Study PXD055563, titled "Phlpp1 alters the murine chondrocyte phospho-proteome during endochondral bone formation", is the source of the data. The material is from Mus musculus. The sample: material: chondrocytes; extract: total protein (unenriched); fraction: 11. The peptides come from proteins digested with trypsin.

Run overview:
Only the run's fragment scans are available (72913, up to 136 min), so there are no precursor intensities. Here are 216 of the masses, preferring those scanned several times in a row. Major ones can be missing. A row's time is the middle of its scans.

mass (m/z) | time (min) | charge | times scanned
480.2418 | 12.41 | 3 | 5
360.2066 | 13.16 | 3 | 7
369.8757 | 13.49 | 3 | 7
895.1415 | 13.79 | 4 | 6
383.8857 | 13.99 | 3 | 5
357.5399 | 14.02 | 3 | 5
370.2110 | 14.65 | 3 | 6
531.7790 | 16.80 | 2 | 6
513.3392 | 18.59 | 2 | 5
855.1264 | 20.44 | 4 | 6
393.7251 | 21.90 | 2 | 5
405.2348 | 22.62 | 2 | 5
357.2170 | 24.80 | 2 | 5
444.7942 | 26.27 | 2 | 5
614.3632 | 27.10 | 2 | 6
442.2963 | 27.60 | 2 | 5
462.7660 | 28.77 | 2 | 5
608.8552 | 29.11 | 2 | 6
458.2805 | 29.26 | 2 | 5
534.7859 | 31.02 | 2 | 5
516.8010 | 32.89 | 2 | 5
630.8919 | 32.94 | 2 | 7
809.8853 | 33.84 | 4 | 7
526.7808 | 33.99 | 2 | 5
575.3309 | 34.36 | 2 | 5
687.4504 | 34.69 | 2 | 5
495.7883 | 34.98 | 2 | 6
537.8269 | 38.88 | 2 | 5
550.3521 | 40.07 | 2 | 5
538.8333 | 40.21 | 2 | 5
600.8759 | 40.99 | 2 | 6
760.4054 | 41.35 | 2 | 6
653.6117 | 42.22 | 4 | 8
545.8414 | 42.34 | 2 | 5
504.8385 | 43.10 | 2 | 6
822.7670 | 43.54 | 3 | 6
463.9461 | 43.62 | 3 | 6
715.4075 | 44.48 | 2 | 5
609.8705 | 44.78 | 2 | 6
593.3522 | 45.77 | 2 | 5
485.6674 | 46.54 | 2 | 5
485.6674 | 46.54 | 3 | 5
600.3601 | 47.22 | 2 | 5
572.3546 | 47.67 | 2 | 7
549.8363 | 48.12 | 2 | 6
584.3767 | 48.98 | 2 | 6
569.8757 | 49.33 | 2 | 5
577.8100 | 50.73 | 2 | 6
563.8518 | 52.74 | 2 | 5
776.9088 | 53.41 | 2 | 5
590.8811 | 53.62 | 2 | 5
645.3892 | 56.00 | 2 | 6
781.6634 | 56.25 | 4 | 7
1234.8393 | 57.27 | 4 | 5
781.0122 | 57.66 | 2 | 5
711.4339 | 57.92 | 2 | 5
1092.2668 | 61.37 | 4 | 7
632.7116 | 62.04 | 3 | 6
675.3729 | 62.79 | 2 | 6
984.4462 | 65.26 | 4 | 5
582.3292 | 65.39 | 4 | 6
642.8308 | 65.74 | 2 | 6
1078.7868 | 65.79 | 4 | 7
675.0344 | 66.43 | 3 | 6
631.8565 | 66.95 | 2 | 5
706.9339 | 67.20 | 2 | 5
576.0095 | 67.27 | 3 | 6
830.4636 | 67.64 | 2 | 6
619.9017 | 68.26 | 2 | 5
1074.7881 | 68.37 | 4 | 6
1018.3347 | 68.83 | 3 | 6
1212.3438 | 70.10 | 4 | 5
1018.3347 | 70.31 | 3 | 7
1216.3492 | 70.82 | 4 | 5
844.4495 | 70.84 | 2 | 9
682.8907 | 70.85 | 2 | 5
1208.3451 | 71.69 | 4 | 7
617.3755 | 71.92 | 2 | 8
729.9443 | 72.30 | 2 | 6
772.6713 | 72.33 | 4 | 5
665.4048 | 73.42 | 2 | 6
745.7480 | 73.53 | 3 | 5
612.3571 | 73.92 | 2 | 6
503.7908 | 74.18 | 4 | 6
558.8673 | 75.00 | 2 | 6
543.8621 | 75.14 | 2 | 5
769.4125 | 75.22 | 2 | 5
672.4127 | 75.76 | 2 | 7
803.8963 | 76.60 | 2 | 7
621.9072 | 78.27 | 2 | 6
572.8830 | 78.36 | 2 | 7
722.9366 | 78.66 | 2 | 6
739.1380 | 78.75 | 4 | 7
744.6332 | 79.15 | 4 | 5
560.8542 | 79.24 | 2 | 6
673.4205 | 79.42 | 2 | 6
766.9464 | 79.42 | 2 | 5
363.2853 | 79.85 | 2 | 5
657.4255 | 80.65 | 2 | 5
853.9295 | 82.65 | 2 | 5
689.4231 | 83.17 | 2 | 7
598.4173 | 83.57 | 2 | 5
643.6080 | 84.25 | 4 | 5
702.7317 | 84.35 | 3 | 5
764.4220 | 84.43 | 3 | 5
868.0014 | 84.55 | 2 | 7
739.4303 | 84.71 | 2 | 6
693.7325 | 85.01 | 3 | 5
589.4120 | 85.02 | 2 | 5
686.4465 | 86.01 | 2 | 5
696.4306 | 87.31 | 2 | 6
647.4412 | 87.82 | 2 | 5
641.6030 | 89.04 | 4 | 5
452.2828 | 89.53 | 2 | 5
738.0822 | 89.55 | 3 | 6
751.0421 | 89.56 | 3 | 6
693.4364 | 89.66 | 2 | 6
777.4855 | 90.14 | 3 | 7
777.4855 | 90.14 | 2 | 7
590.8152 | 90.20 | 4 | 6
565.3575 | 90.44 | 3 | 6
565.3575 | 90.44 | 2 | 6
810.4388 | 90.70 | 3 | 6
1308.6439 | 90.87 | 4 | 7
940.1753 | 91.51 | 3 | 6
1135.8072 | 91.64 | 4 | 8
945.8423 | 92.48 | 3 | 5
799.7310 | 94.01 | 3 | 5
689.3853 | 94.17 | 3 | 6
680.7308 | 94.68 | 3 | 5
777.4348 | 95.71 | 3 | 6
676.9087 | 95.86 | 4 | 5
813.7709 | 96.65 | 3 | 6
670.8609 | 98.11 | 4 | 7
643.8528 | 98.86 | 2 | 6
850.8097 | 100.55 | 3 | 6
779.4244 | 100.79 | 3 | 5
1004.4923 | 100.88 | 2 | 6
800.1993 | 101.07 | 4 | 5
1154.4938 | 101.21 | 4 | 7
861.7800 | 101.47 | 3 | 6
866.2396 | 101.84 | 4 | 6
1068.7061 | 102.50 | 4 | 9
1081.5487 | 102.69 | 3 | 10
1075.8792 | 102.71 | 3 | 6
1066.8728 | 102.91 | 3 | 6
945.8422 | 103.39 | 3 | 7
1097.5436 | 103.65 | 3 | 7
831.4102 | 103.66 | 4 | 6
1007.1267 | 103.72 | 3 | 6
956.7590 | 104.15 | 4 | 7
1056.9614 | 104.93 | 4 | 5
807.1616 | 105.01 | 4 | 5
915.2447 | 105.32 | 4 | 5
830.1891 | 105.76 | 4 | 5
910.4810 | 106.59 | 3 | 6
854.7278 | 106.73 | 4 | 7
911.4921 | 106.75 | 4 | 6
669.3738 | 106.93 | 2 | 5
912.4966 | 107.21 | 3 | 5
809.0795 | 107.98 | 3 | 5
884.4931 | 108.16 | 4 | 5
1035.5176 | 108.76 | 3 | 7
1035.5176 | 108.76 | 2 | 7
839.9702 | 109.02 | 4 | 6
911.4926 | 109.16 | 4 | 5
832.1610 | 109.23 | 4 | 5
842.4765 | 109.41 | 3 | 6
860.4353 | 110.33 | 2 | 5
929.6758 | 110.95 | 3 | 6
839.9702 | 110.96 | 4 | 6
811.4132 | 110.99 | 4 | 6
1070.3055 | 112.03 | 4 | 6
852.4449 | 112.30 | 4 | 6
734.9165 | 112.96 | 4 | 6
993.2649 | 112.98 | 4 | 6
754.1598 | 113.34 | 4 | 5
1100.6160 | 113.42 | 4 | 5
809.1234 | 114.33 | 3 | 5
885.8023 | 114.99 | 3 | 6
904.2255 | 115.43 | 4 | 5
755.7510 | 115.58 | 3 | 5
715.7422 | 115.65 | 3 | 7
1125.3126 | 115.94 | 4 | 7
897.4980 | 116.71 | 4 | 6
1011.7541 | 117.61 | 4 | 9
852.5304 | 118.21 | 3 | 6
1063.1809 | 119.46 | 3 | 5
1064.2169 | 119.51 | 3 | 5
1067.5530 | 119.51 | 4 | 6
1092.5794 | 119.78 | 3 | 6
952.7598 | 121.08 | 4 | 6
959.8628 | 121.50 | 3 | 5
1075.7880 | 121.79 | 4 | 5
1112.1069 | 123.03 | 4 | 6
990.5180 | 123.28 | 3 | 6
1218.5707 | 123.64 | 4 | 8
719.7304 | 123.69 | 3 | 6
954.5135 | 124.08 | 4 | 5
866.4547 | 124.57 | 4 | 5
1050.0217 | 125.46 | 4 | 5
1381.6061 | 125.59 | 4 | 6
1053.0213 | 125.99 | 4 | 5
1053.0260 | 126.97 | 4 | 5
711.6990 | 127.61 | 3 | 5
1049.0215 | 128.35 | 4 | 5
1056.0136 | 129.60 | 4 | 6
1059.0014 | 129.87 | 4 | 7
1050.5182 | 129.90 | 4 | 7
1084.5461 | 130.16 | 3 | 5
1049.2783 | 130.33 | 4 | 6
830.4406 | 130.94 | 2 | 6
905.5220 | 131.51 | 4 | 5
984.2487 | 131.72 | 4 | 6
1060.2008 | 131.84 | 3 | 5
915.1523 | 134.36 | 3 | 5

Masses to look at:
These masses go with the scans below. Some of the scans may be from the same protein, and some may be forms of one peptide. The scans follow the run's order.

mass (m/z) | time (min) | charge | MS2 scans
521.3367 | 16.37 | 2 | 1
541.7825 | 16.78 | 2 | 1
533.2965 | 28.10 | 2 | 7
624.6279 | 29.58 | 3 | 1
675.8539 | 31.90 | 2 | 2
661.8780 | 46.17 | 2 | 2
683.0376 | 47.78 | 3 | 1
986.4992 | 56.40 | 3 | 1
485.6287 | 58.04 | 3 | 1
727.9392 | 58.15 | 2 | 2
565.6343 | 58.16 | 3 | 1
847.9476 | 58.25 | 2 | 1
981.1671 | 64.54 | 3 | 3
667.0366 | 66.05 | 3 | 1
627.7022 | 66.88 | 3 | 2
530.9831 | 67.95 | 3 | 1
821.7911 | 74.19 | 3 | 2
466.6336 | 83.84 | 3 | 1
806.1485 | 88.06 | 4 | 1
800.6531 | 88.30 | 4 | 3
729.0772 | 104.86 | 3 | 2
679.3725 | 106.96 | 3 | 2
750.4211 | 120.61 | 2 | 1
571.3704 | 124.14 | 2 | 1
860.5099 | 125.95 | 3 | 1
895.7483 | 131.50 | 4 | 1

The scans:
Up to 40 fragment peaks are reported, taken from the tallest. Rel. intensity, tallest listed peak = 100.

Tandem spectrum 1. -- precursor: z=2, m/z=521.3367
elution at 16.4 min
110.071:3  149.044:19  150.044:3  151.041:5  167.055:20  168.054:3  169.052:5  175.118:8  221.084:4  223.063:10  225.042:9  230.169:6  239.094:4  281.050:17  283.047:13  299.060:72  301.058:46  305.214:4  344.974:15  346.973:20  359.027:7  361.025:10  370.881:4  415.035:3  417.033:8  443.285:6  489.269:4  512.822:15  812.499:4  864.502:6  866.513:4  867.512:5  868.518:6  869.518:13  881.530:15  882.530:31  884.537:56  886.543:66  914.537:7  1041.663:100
Peptide candidates: no confident match

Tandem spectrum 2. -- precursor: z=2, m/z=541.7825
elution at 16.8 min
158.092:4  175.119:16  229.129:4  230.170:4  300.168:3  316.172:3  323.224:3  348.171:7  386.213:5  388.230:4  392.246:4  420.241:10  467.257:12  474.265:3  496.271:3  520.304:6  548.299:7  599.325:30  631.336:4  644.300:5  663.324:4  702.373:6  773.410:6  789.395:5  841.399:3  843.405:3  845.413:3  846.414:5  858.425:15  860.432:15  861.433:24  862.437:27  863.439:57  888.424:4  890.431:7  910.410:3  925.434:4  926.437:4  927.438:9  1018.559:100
Peptide candidates:
1. [+304.2071]-DQM[+15.9949]AAAR (0.99)
Fragment assignments:
| m/z | ion |
|---|---|
| 158.092 | y1-NH3 |
| 175.119 | y1 |
| 229.129 | y2-NH3 |
| 300.168 | y3-NH3 |
| 388.230 | y4 |
| 392.246 | a1 |
| 420.241 | b1 |
| 520.304 | a2 |
| 548.299 | b2 |
| 599.325 | y6-CH4SO |
| 631.336 | b3-CH4SO |
| 663.324 | y6 |
| 702.373 | b4-CH4SO |
| 773.410 | b5-CH4SO |
| 890.431 | b6-H2O |

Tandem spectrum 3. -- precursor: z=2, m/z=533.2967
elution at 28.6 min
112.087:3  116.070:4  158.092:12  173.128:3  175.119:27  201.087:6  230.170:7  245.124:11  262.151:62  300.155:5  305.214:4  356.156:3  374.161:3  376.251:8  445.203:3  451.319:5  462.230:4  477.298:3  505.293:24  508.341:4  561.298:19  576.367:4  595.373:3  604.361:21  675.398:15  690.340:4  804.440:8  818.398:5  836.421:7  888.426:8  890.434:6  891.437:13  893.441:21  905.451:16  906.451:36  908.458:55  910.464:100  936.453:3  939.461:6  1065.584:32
Peptide candidates:
1. [+304.2071]-AEVAESR (0.99)
Fragment assignments:
| m/z | ion |
|---|---|
| 112.087 | Imm-R-NH3 |
| 158.092 | y1-NH3 |
| 175.119 | y1 |
| 245.124 | y2-NH3 |
| 262.151 | y2 |
| 300.155 | internal EVA |
| 305.214 | cleaved tag |
| 376.251 | b1 |
| 445.203 | y4-NH3 |
| 462.230 | y4 |
| 477.298 | a2 |
| 505.293 | b2 |
| 561.298 | y5 |
| 576.367 | a3 |
| 604.361 | b3 |
| 675.398 | b4 |
| 690.340 | y6 |
| 804.440 | b5 |
| 1065.584 | prec |

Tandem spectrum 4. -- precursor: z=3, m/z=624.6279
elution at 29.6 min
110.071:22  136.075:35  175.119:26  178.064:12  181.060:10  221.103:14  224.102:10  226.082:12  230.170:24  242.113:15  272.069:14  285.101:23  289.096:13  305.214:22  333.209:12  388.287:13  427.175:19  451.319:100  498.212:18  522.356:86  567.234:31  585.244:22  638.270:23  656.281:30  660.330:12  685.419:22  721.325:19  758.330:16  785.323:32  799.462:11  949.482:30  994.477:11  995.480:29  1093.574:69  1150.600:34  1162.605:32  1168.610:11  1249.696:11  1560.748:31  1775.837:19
Peptide candidates:
1. HM[+15.9949]AAASAEC[+57.0215]QNYAK[+304.2071] (0.75)
2. H[+15.9949]MAAASAEC[+57.0215]QNYAK[+304.2071] (0.25)
Fragment assignments, assuming the first:
| m/z | ion |
|---|---|
| 110.071 | Imm-H |
| 136.075 | Imm-Y |
| 221.103 | b2-CH4SO |
| 285.101 | b2 |
| 289.096 | internal C[+57.0215]Q |
| 305.214 | cleaved tag |
| 427.175 | b4 |
| 451.319 | y1 |
| 498.212 | b5 |
| 522.356 | y2 |
| 567.234 | b6-H2O |
| 585.244 | b6 |
| 638.270 | b7-H2O |
| 656.281 | b7 |
| 685.419 | y3 |
| 721.325 | b8-CH4SO |
| 785.323 | b8 |
| 799.462 | y4 |

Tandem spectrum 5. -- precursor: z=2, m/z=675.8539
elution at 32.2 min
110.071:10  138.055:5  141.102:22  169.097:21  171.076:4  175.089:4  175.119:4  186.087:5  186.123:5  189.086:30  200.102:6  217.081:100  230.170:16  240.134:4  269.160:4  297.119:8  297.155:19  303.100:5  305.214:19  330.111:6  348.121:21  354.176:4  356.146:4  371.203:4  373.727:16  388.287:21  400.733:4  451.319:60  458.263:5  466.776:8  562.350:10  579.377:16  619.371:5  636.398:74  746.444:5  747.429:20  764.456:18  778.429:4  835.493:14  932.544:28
Peptide candidates:
1. SEMAPAQGQK[+304.2071] (0.99)
Fragment assignments:
| m/z | ion |
|---|---|
| 141.102 | internal AP-CO |
| 169.097 | internal AP |
| 186.087 | internal QG |
| 189.086 | a2 |
| 200.102 | internal AQ |
| 217.081 | b2 |
| 240.134 | internal APA |
| 297.155 | internal PAQ |
| 305.214 | cleaved tag |
| 330.111 | b3-H2O |
| 348.121 | b3 |
| 354.176 | internal PAQG |
| 451.319 | y1 |
| 458.263 | y6-NH3^2 |
| 466.776 | y6^2 |
| 562.350 | y2-NH3 |
| 579.377 | y2 |
| 619.371 | y3-NH3 |
| 636.398 | y3 |
| 746.444 | y4-H2O |
| 747.429 | y4-NH3 |
| 764.456 | y4 |
| 835.493 | y5 |
| 932.544 | y6 |

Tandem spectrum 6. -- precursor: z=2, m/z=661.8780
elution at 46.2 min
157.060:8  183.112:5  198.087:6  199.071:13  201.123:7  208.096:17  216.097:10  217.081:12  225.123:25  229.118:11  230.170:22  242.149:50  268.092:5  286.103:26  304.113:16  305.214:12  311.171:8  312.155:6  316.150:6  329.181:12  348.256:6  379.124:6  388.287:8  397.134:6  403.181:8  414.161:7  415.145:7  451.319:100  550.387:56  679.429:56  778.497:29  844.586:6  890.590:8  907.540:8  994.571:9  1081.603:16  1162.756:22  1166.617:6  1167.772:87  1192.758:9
Peptide candidates:
1. LQSSEVEVK[+304.2071] (0.99)
Fragment assignments:
| m/z | ion |
|---|---|
| 198.087 | internal QS-H2O |
| 199.071 | internal SE-H2O |
| 201.123 | internal EV-CO |
| 216.097 | internal QS |
| 217.081 | internal SE |
| 225.123 | b2-NH3 |
| 229.118 | internal EV |
| 242.149 | b2 |
| 286.103 | internal SSE-H2O |
| 304.113 | internal SSE |
| 305.214 | cleaved tag |
| 311.171 | b3-H2O |
| 312.155 | b3-NH3 |
| 316.150 | internal SEV |
| 329.181 | b3 |
| 403.181 | internal SSEV |
| 451.319 | y1 |
| 550.387 | y2 |
| 679.429 | y3 |
| 778.497 | y4 |
| 907.540 | y5 |
| 994.571 | y6 |
| 1081.603 | y7 |

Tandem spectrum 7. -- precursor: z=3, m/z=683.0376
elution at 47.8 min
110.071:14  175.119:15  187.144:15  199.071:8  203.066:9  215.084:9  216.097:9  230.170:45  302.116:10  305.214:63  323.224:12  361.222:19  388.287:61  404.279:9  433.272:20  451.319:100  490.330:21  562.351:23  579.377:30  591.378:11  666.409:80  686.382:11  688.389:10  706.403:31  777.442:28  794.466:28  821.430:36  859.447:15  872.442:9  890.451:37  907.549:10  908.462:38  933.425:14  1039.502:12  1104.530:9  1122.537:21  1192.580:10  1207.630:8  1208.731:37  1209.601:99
Peptide candidates:
1. K[+304.2071]GTDDSMTLQSQK[+304.2071] (0.95)
Fragment assignments:
| m/z | ion |
|---|---|
| 203.066 | internal DS |
| 216.097 | internal QS |
| 305.214 | cleaved tag |
| 451.319 | y1 |
| 490.330 | b2 |
| 562.351 | y2-NH3 |
| 579.377 | y2 |
| 591.378 | b3 |
| 666.409 | y3 |
| 688.389 | b4-H2O |
| 706.403 | b4 |
| 777.442 | y4-NH3 |
| 794.466 | y4 |
| 821.430 | b5 |
| 890.451 | b6-H2O |
| 907.549 | y5 |
| 908.462 | b6 |
| 1039.502 | b7 |
| 1122.537 | b8-H2O |

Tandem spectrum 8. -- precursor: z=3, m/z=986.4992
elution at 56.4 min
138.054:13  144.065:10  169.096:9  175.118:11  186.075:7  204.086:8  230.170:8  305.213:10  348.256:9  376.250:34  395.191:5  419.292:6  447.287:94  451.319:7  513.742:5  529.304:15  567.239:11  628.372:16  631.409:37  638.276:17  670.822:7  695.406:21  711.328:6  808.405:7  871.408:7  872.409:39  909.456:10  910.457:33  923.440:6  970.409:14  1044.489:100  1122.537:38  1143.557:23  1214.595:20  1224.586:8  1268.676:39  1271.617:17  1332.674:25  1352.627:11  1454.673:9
Peptide candidates:
1. [+304.2071]-SHVEDGDVAGSPAVPPAEQDPM[+15.9949]K[+304.2071] (0.90)
Fragment assignments:
| m/z | ion |
|---|---|
| 305.213 | cleaved tag |
| 395.191 | internal PPAE |
| 451.319 | y1 |
| 513.742 | b7-H2O^2 |
| 529.304 | b2 |
| 628.372 | b3 |
| 631.409 | y3-CH4SO |
| 638.276 | internal PPAEQD |
| 670.822 | b11-H2O^2 |
| 695.406 | y3 |
| 910.457 | b16^2 |
| 1044.489 | b7 |
| 1143.557 | b8 |
| 1214.595 | b9 |
| 1268.676 | y9-CH4SO |
| 1271.617 | b10 |
| 1332.674 | y9 |

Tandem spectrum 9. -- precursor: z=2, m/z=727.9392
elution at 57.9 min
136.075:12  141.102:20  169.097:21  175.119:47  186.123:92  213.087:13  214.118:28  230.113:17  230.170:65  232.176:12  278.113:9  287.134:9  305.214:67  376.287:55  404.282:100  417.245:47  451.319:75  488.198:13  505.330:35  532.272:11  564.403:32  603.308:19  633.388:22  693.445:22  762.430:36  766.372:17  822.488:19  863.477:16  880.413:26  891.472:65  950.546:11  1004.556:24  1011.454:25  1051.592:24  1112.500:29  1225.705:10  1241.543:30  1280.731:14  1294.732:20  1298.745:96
Peptide candidates:
1. [+304.2071]-VTQEEIK[+304.2071] (0.99)
Fragment assignments:
| m/z | ion |
|---|---|
| 305.214 | cleaved tag |
| 376.287 | a1 |
| 404.282 | b1 |
| 451.319 | y1 |
| 488.198 | internal TQEE |
| 505.330 | b2 |
| 564.403 | y2 |
| 633.388 | b3 |
| 693.445 | y3 |
| 762.430 | b4 |
| 822.488 | y4 |
| 863.477 | a5 |
| 891.472 | b5 |
| 950.546 | y5 |
| 1004.556 | b6 |
| 1051.592 | y6 |

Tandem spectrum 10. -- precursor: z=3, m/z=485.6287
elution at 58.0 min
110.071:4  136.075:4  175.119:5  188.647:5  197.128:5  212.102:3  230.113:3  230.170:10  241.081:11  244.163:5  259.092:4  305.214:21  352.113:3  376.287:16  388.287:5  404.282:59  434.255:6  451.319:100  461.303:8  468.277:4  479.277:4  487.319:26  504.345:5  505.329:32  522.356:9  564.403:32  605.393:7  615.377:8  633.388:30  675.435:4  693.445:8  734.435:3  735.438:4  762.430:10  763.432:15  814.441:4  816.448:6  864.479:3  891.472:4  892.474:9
Same neutral mass as scan 9, in a different charge state and at about the same time. Shared peaks include scan 9's b1, b2, b3, b4, b5, y1, y2 and y3.
Peptide candidates:
1. [+304.2071]-VTQEEIK[+304.2071] (0.99)
Fragment assignments:
| m/z | ion |
|---|---|
| 212.102 | internal TQ-H2O |
| 230.113 | internal TQ |
| 241.081 | internal EE-H2O |
| 259.092 | internal EE |
| 305.214 | cleaved tag |
| 376.287 | a1 |
| 404.282 | b1 |
| 451.319 | y1 |
| 487.319 | b2-H2O |
| 505.329 | b2 |
| 564.403 | y2 |
| 605.393 | a3 |
| 615.377 | b3-H2O |
| 633.388 | b3 |
| 675.435 | y3-H2O |
| 693.445 | y3 |
| 734.435 | a4 |
| 762.430 | b4 |
| 891.472 | b5 |

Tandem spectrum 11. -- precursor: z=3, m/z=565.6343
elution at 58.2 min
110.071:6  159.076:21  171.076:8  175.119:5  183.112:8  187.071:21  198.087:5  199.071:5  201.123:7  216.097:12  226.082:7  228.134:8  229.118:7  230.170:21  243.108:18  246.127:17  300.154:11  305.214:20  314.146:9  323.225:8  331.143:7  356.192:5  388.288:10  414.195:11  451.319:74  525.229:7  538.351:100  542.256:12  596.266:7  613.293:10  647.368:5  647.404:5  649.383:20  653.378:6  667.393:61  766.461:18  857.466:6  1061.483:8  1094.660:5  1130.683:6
Peptide candidates:
1. DALNQATSQVESK[+304.2071] (0.99)
Fragment assignments:
| m/z | ion |
|---|---|
| 159.076 | a2 |
| 187.071 | b2 |
| 198.087 | internal SQ-H2O |
| 201.123 | internal VE-CO |
| 216.097 | internal SQ |
| 228.134 | internal LN |
| 229.118 | internal VE |
| 243.108 | internal NQ |
| 300.154 | b3 |
| 305.214 | cleaved tag |
| 314.146 | internal NQA |
| 356.192 | internal LNQ |
| 414.195 | b4 |
| 451.319 | y1 |
| 525.229 | b5-NH3 |
| 538.351 | y2 |
| 542.256 | b5 |
| 596.266 | b6-NH3 |
| 613.293 | b6 |
| 649.383 | y3-H2O |
| 667.393 | y3 |
| 766.461 | y4 |

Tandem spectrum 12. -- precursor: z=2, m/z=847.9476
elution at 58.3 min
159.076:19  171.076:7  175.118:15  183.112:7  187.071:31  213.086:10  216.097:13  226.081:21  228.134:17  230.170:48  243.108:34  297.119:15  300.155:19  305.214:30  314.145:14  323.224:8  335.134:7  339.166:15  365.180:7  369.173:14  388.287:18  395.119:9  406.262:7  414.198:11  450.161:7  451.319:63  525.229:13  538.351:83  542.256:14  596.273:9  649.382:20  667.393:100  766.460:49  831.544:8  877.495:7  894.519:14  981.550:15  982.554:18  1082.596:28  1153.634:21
The same neutral mass as scan 11, in a different charge state and at about the same time. The peaks in common include scan 11's b2, b3, b4, b5, y1, y2, y3 and y4.
Peptide candidates:
1. DALNQATSQVESK[+304.2071] (0.99)
Fragment assignments:
| m/z | ion |
|---|---|
| 159.076 | a2 |
| 187.071 | b2 |
| 216.097 | internal SQ |
| 228.134 | internal LN |
| 243.108 | internal NQ |
| 300.155 | b3 |
| 305.214 | cleaved tag |
| 314.145 | internal NQA |
| 414.198 | b4 |
| 451.319 | y1 |
| 525.229 | b5-NH3 |
| 538.351 | y2 |
| 542.256 | b5 |
| 649.382 | y3-H2O |
| 667.393 | y3 |
| 766.460 | y4 |
| 877.495 | y5-NH3 |
| 894.519 | y5 |
| 981.550 | y6 |
| 982.554 | y6 isotope |
| 1082.596 | y7 |
| 1153.634 | y8 |

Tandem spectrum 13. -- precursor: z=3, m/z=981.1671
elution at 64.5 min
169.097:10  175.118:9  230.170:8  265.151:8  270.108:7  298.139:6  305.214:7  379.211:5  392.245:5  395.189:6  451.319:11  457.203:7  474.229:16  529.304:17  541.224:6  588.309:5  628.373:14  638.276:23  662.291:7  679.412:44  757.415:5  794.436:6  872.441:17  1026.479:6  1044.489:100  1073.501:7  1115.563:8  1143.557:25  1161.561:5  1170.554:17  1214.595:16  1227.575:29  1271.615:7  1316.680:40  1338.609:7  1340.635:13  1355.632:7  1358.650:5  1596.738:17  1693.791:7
Against scan 8, this peptide measures about 16.00 Da lighter. Recurring here: that scan's b2, b3, b7, b8, b9, b10 and y1. Moved by the same mass: scan 8's y3 to 679.412, y9 to 1316.680.
Peptide candidates:
1. [+304.2071]-SHVEDGDVAGSPAVPPAEQDPMK[+304.2071] (0.99)
Fragment assignments:
| m/z | ion |
|---|---|
| 169.097 | internal PA |
| 298.139 | internal PAE |
| 305.214 | cleaved tag |
| 379.211 | b4^2 |
| 392.245 | b1 |
| 395.189 | internal PPAE |
| 451.319 | y1 |
| 529.304 | b2 |
| 541.224 | internal PAEQD |
| 628.373 | b3 |
| 638.276 | internal PPAEQD |
| 679.412 | y3 |
| 757.415 | b4 |
| 794.436 | y4 |
| 872.441 | b5 |
| 1026.479 | b7-H2O |
| 1044.489 | b7 |
| 1115.563 | a8 |
| 1143.557 | b8 |
| 1214.595 | b9 |
| 1271.615 | b10 |
| 1316.680 | y9 |
| 1340.635 | b11-H2O |
| 1358.650 | b11 |

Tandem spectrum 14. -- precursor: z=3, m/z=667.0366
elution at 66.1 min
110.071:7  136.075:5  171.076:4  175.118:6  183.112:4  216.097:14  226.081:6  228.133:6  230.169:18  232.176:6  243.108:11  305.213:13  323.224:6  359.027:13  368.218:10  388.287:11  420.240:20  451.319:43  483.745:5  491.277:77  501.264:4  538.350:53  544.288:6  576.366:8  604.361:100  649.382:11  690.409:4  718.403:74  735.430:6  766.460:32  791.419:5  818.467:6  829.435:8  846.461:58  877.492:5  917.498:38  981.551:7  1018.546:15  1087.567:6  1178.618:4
Against scan 11, this peptide measures about 304.21 Da heavier. Shared peaks include scan 11's y1, y2 and y4. Shifted by that mass: scan 11's b2 to 491.277, b3 to 604.361, b4 to 718.403, b5 to 846.461, b6 to 917.498.
Peptide candidates:
1. [+304.2071]-DALNQATSQVESK[+304.2071] (0.99)
Fragment assignments:
| m/z | ion |
|---|---|
| 216.097 | internal SQ |
| 228.133 | internal LN |
| 243.108 | internal NQ |
| 305.213 | cleaved tag |
| 420.240 | b1 |
| 451.319 | y1 |
| 491.277 | b2 |
| 538.350 | y2 |
| 576.366 | a3 |
| 604.361 | b3 |
| 649.382 | y3-H2O |
| 690.409 | a4 |
| 718.403 | b4 |
| 766.460 | y4 |
| 818.467 | a5 |
| 829.435 | b5-NH3 |
| 846.461 | b5 |
| 877.492 | y5-NH3 |
| 917.498 | b6 |
| 981.551 | y6 |
| 1018.546 | b7 |
| 1087.567 | b8-H2O |

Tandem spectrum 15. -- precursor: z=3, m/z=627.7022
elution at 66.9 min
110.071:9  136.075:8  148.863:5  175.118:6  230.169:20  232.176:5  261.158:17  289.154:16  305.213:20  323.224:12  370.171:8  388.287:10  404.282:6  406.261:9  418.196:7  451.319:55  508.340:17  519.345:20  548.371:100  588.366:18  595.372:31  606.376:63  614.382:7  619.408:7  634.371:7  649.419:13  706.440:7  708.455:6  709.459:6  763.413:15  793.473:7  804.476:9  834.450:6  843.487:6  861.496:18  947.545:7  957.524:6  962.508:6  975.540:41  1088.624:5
Peptide candidates:
1. [+304.2071]-TLSPTGNISSAPK[+304.2071] (0.99)
Fragment assignments:
| m/z | ion |
|---|---|
| 305.213 | cleaved tag |
| 370.171 | internal PTGN |
| 406.261 | b1 |
| 451.319 | y1 |
| 519.345 | b2 |
| 548.371 | y2 |
| 588.366 | b3-H2O |
| 606.376 | b3 |
| 619.408 | y3 |
| 706.440 | y4 |
| 793.473 | y5 |
| 804.476 | b5 |
| 843.487 | b6-H2O |
| 861.496 | b6 |
| 947.545 | a7 |
| 957.524 | b7-H2O |
| 975.540 | b7 |
| 1088.624 | b8 |
Another precursor seems to contribute: [+304.2071]-VTEEAQISAPTK[+304.2071], 3+, precursor 628.03. Ions: b3 634.371, y3 649.419, b4 763.413, b5 834.450, b6 962.508

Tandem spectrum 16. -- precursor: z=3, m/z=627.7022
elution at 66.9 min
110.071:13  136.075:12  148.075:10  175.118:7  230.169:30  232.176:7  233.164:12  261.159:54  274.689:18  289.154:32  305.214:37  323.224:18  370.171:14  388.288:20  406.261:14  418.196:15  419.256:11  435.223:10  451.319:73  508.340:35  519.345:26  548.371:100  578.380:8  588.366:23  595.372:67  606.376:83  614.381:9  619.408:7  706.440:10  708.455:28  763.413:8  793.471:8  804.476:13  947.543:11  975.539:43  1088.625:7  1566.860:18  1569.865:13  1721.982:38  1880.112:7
Same precursor as scan 15 and at about the same time. Recurring here: that scan's b5, b7, b8, y1, y2, y3, y4 and y5.
Peptide candidates:
1. [+304.2071]-TLSPTGNISSAPK[+304.2071] (0.99)
Fragment assignments:
| m/z | ion |
|---|---|
| 274.689 | y2^2 |
| 305.214 | cleaved tag |
| 370.171 | internal PTGN |
| 406.261 | b1 |
| 451.319 | y1 |
| 519.345 | b2 |
| 548.371 | y2 |
| 578.380 | a3 |
| 588.366 | b3-H2O |
| 606.376 | b3 |
| 619.408 | y3 |
| 706.440 | y4 |
| 793.471 | y5 |
| 804.476 | b5 |
| 947.543 | a7 |
| 975.539 | b7 |
| 1088.625 | b8 |

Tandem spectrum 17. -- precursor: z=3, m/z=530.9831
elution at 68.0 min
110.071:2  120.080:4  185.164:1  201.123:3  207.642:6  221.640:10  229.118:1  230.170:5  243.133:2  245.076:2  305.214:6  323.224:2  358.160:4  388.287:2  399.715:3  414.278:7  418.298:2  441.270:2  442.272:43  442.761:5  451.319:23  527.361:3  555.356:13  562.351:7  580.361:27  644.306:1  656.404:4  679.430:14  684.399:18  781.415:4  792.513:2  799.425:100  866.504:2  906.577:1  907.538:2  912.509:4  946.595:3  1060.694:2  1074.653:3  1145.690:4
Peptide candidates:
1. [+304.2071]-HLEDIVEK[+304.2071] (0.99)
Fragment assignments:
| m/z | ion |
|---|---|
| 110.071 | Imm-H |
| 201.123 | internal DI-CO |
| 221.640 | b1^2 |
| 229.118 | internal DI |
| 243.133 | internal LE |
| 245.076 | internal ED |
| 305.214 | cleaved tag |
| 358.160 | internal LED |
| 414.278 | a1 |
| 442.272 | b1 |
| 451.319 | y1 |
| 527.361 | a2 |
| 555.356 | b2 |
| 562.351 | y2-H2O |
| 580.361 | y2 |
| 656.404 | a3 |
| 679.430 | y3 |
| 684.399 | b3 |
| 781.415 | b4-H2O |
| 792.513 | y4 |
| 799.425 | b4 |
| 907.538 | y5 |
| 912.509 | b5 |

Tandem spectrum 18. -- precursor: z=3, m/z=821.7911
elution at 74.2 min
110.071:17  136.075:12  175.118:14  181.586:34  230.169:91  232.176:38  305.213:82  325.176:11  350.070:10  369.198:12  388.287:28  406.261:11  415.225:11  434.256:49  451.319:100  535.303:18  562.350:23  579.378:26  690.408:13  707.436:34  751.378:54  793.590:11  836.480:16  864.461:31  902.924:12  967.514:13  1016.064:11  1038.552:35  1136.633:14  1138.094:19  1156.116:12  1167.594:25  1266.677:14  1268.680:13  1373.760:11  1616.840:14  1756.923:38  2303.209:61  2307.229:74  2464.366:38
Peptide candidates:
1. [+304.2071]-ETSELK[+304.2071]EAMEQQK[+304.2071] (0.99)
Fragment assignments:
| m/z | ion |
|---|---|
| 305.213 | cleaved tag |
| 406.261 | a1 |
| 434.256 | b1 |
| 451.319 | y1 |
| 535.303 | b2 |
| 562.350 | y2-NH3 |
| 579.378 | y2 |
| 690.408 | y3-NH3 |
| 707.436 | y3 |
| 751.378 | b4 |
| 836.480 | y4 |
| 864.461 | b5 |
| 967.514 | y5 |
| 1038.552 | y6 |
| 1167.594 | y7 |
| 1756.923 | b10 |

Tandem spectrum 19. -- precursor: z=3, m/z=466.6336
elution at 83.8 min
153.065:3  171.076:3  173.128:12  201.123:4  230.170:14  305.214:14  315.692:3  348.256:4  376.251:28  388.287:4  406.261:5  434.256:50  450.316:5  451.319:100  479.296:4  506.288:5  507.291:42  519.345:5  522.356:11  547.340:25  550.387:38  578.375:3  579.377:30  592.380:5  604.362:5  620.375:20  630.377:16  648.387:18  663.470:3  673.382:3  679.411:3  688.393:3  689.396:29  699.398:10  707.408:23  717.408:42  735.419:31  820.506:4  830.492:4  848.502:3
Peptide candidates:
1. [+304.2071]-ELTSLVK[+304.2071] (0.99)
Fragment assignments:
| m/z | ion |
|---|---|
| 173.128 | internal SL-CO |
| 201.123 | internal SL |
| 305.214 | cleaved tag |
| 406.261 | a1 |
| 434.256 | b1 |
| 451.319 | y1 |
| 519.345 | a2 |
| 547.340 | b2 |
| 550.387 | y2 |
| 630.377 | b3-H2O |
| 648.387 | b3 |
| 663.470 | y3 |
| 717.408 | b4-H2O |
| 735.419 | b4 |
| 820.506 | a5 |
| 830.492 | b5-H2O |
| 848.502 | b5 |

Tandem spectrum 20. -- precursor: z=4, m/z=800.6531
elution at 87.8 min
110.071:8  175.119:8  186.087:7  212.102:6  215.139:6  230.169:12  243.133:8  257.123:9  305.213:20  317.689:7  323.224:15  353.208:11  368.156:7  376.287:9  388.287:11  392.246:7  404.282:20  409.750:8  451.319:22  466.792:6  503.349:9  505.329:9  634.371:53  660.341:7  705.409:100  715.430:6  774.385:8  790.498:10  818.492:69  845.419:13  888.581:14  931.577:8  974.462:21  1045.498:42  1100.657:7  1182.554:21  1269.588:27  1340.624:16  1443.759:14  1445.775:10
Peptide candidates:
1. [+304.2071]-SIEALLEAGQAQDTQASHAEANQQQTR (0.99)
Fragment assignments:
| m/z | ion |
|---|---|
| 110.071 | Imm-H |
| 175.119 | y1 |
| 186.087 | internal GQ |
| 215.139 | internal IE-CO |
| 243.133 | internal IE |
| 257.123 | internal QQ |
| 305.213 | cleaved tag |
| 392.246 | b1 |
| 505.329 | b2 |
| 634.371 | b3 |
| 660.341 | y5 |
| 705.409 | b4 |
| 774.385 | y6 |
| 790.498 | a5 |
| 818.492 | b5 |
| 845.419 | y7 |
| 931.577 | b6 |
| 974.462 | y8 |
| 1045.498 | y9 |
| 1182.554 | y10 |
| 1269.588 | y11 |
| 1340.624 | y12 |

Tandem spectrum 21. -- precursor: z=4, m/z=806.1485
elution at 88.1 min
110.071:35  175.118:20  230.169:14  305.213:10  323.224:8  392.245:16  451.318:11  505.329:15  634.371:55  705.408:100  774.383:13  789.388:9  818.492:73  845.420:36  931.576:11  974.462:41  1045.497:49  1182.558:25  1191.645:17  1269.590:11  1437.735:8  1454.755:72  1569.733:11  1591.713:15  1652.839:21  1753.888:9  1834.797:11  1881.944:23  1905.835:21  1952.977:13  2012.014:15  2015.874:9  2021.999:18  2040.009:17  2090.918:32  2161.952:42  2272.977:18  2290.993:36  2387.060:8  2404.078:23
Compared with scan 20, this peptide measures about 21.98 Da heavier. The peaks in common include scan 20's b6, y1, y6, y7, y8, y9, y10 and y11.
Peptide candidates:
1. [+304.2071]-SIEALLEAGQAQDTQASHAEANQQQTR with a sodium ion in place of a proton (+21.982 Da) (unlocalised) (0.90)
Fragment assignments:
| m/z | ion |
|---|---|
| 110.071 | Imm-H |
| 175.118 | y1 |
| 305.213 | cleaved tag |
| 392.245 | b1 |
| 505.329 | b2 |
| 634.371 | b3 |
| 705.408 | b4 |
| 774.383 | y6 |
| 818.492 | b5 |
| 845.420 | y7 |
| 931.576 | b6 |
| 974.462 | y8 |
| 1045.497 | y9 |
| 1182.558 | y10 |
| 1269.590 | y11 |
| 1569.733 | y14 |
| 1652.839 | b13 |
| 1753.888 | b14 |
| 1834.797 | y16 |
| 1881.944 | b15 |
| 1905.835 | y17 |
| 1952.977 | b16 |
| 2012.014 | a17 |
| 2015.874 | y18-H2O |
| 2021.999 | b17-H2O |
| 2040.009 | b17 |
| 2090.918 | y19 |
| 2161.952 | y20 |
| 2272.977 | y21-H2O |
| 2290.993 | y21 |
| 2387.060 | y22-NH3 |
| 2404.078 | y22 |

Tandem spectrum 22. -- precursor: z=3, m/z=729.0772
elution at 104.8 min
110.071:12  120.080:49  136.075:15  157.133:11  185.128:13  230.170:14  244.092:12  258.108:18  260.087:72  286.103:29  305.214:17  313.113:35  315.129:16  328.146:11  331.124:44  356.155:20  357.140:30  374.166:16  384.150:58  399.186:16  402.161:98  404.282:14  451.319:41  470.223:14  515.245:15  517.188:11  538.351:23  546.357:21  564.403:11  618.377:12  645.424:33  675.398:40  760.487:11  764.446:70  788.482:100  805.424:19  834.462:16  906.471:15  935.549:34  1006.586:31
Peptide candidates:
1. [+304.2071]-VVDGIFAVC[+57.0215]GVPESK[+304.2071] (0.99)
Fragment assignments:
| m/z | ion |
|---|---|
| 120.080 | Imm-F |
| 305.214 | cleaved tag |
| 404.282 | b1 |
| 451.319 | y1 |
| 538.351 | y2 |
| 618.377 | b3 |
| 675.398 | b4 |
| 760.487 | a5 |
| 764.446 | y4 |
| 788.482 | b5 |
| 935.549 | b6 |
| 1006.586 | b7 |

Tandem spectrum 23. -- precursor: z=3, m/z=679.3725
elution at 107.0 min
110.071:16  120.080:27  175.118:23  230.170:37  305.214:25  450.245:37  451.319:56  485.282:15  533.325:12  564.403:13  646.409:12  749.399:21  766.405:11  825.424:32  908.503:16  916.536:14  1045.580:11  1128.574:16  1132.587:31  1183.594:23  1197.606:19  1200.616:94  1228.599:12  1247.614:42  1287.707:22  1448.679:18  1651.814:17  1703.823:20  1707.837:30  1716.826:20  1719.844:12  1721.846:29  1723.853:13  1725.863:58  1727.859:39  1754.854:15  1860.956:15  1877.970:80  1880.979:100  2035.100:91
Peptide candidates: no peptide assigned

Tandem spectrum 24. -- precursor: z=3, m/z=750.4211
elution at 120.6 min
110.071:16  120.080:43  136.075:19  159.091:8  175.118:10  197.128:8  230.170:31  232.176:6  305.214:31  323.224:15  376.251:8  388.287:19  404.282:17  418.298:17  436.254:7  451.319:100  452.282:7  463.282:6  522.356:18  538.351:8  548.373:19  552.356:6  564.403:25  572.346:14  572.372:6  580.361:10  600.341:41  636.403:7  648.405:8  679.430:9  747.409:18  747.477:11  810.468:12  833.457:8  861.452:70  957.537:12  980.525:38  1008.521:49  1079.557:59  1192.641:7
Peptide candidates:
1. [+304.2071]-GTHFNFAIVFMDLK[+304.2071] with an M+1 precursor (0.99)
Fragment assignments:
| m/z | ion |
|---|---|
| 110.071 | Imm-H |
| 120.080 | Imm-F |
| 305.214 | cleaved tag |
| 451.319 | y1 |
| 463.282 | b2 |
| 564.403 | y2 |
| 572.346 | a3 |
| 600.341 | b3 |
| 679.430 | y3 |
| 747.409 | b4 |
| 810.468 | y4 |
| 833.457 | a5 |
| 861.452 | b5 |
| 957.537 | y5 |
| 980.525 | a6 |
| 1008.521 | b6 |
| 1079.557 | b7 |
| 1192.641 | b8 |

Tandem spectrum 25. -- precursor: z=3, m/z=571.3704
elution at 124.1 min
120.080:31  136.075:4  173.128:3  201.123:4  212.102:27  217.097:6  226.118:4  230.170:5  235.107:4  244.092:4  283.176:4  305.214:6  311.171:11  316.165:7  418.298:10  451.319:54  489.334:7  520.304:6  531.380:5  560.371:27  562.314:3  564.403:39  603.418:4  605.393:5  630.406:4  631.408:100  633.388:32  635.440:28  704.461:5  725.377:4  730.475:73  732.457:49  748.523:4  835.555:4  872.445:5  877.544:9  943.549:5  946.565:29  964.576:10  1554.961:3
Peptide candidates:
1. [+304.2071]-LAAAVFSLAIK[+304.2071] (0.99)
Fragment assignments:
| m/z | ion |
|---|---|
| 120.080 | Imm-F |
| 173.128 | internal SL-CO |
| 201.123 | internal SL |
| 217.097 | internal FS-H2O |
| 235.107 | internal FS |
| 305.214 | cleaved tag |
| 418.298 | b1 |
| 451.319 | y1 |
| 489.334 | b2 |
| 560.371 | b3 |
| 564.403 | y2 |
| 603.418 | a4 |
| 631.408 | b4 |
| 635.440 | y3 |
| 730.475 | b5 |
| 748.523 | y4 |
| 835.555 | y5 |
| 877.544 | b6 |
| 946.565 | b7-H2O |
| 964.576 | b7 |

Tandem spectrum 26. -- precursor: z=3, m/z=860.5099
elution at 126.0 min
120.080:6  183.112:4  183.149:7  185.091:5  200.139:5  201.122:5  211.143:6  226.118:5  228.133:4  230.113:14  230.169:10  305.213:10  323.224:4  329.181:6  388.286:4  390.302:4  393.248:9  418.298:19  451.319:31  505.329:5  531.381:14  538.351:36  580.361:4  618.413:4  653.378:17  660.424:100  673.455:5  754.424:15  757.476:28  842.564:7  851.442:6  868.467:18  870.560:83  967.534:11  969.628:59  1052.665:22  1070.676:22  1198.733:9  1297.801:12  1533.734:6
Peptide candidates:
1. [+304.2071]-LLEPLVTQVTTLVNTN[+0.9840]SK[+304.2071] (0.99)
Fragment assignments:
| m/z | ion |
|---|---|
| 183.112 | internal VT-H2O |
| 183.149 | internal PL-CO |
| 200.139 | internal QV-CO |
| 201.122 | internal VT |
| 211.143 | internal PL |
| 228.133 | internal QV |
| 230.113 | internal TQ |
| 305.213 | cleaved tag |
| 329.181 | internal VTQ |
| 390.302 | a1 |
| 418.298 | b1 |
| 451.319 | y1 |
| 531.381 | b2 |
| 538.351 | y2 |
| 653.378 | y3 |
| 660.424 | b3 |
| 754.424 | y4 |
| 757.476 | b4 |
| 842.564 | a5 |
| 851.442 | y5-NH3 |
| 868.467 | y5 |
| 870.560 | b5 |
| 967.534 | y6 |
| 969.628 | b6 |
| 1052.665 | b7-H2O |
| 1070.676 | b7 |
| 1198.733 | b8 |
| 1297.801 | b9 |

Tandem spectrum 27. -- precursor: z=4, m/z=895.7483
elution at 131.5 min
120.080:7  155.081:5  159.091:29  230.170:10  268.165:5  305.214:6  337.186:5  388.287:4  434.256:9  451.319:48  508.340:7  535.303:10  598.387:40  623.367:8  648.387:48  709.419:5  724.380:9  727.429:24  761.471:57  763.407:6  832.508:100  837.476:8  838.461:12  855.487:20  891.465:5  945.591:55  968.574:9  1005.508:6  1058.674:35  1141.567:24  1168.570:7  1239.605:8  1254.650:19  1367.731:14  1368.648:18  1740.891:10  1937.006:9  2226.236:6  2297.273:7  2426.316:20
Peptide candidates:
1. [+304.2071]-ETLLALLPGLSISAHQNYAEWLQEFK[+304.2071] (0.99)
Fragment assignments:
| m/z | ion |
|---|---|
| 120.080 | Imm-F |
| 155.081 | internal PG |
| 159.091 | Imm-W |
| 268.165 | internal LPG |
| 305.214 | cleaved tag |
| 434.256 | b1 |
| 451.319 | y1 |
| 535.303 | b2 |
| 598.387 | y2 |
| 648.387 | b3 |
| 709.419 | y3-H2O |
| 727.429 | y3 |
| 761.471 | b4 |
| 832.508 | b5 |
| 837.476 | y4-H2O |
| 838.461 | y4-NH3 |
| 855.487 | y4 |
| 945.591 | b6 |
| 968.574 | y5 |
| 1058.674 | b7 |
| 2226.236 | b18 |
| 2297.273 | b19 |
| 2426.316 | b20 |

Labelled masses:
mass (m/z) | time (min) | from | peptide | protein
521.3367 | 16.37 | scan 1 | no label | -
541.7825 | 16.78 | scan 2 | [+304.2071]-DQM[+15.9949]AAAR | Ctnna1
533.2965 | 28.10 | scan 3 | [+304.2071]-AEVAESR | Tpm2 (or a close relative)
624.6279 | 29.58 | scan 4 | HM[+15.9949]AAASAEC[+57.0215]QNYAK[+304.2071] (site uncertain) | Rrbp1
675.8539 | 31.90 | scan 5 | SEMAPAQGQK[+304.2071] | Rrbp1
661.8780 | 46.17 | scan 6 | LQSSEVEVK[+304.2071] | Rrbp1
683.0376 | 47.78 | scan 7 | K[+304.2071]GTDDSMTLQSQK[+304.2071] | Sap18
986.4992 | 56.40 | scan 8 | [+304.2071]-SHVEDGDVAGSPAVPPAEQDPM[+15.9949]K[+304.2071] | Rrbp1
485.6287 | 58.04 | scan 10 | [+304.2071]-VTQEEIK[+304.2071] | Sap18
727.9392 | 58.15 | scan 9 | [+304.2071]-VTQEEIK[+304.2071] | Sap18
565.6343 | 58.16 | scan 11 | DALNQATSQVESK[+304.2071] | Rrbp1
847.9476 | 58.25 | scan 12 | DALNQATSQVESK[+304.2071] | Rrbp1
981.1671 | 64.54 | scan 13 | [+304.2071]-SHVEDGDVAGSPAVPPAEQDPMK[+304.2071] | Rrbp1
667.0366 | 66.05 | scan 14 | [+304.2071]-DALNQATSQVESK[+304.2071] | Rrbp1
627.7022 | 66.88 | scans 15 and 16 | [+304.2071]-TLSPTGNISSAPK[+304.2071] | Sun1
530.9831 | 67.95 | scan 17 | [+304.2071]-HLEDIVEK[+304.2071] | Rrbp1
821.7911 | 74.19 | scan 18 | [+304.2071]-ETSELK[+304.2071]EAMEQQK[+304.2071] | Rrbp1
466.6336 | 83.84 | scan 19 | [+304.2071]-ELTSLVK[+304.2071] | Sap18
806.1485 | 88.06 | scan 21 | [+304.2071]-SIEALLEAGQAQDTQASHAEANQQQTR and a sodium ion in place of a proton (+21.982 Da), position not fixed by the fragments | Rrbp1
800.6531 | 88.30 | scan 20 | [+304.2071]-SIEALLEAGQAQDTQASHAEANQQQTR | Rrbp1
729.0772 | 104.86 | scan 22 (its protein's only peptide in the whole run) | [+304.2071]-VVDGIFAVC[+57.0215]GVPESK[+304.2071] | Hars2 (rests on one peptide)
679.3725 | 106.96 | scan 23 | no label | -
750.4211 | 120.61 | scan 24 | [+304.2071]-GTHFNFAIVFMDLK[+304.2071] with an M+1 precursor | Sap18
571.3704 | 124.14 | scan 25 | [+304.2071]-LAAAVFSLAIK[+304.2071] | Atad1
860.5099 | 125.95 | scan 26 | [+304.2071]-LLEPLVTQVTTLVNTN[+0.9840]SK[+304.2071] | Ctnna1
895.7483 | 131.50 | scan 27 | [+304.2071]-ETLLALLPGLSISAHQNYAEWLQEFK[+304.2071] | Rrbp1

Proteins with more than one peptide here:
- Scans 2 and 26: 2 peptides of Catenin alpha-1 (Ctnna1, P26231). These scans cover residues 28-45 and 205-211 of its 906 residues.
- Scans 4, 5, 6, 8, 11, 12, 13, 14, 17, 18, 20, 21 and 27: 9 peptides of Ribosome-binding protein 1 (Rrbp1, Q99PL5). These scans cover residues 803-812, 1010-1022, 1125-1133, 1162-1188, 1202-1214, 1265-1290, 1375-1382, 1407-1420 and 1462-1484 of its 1605 residues.
- Scans 7, 9, 10, 19 and 24: 4 peptides of Histone deacetylase complex subunit SAP18 (Sap18, O55128). These scans cover residues 7-13, 68-74, 84-97 and 114-126 of its 153 residues.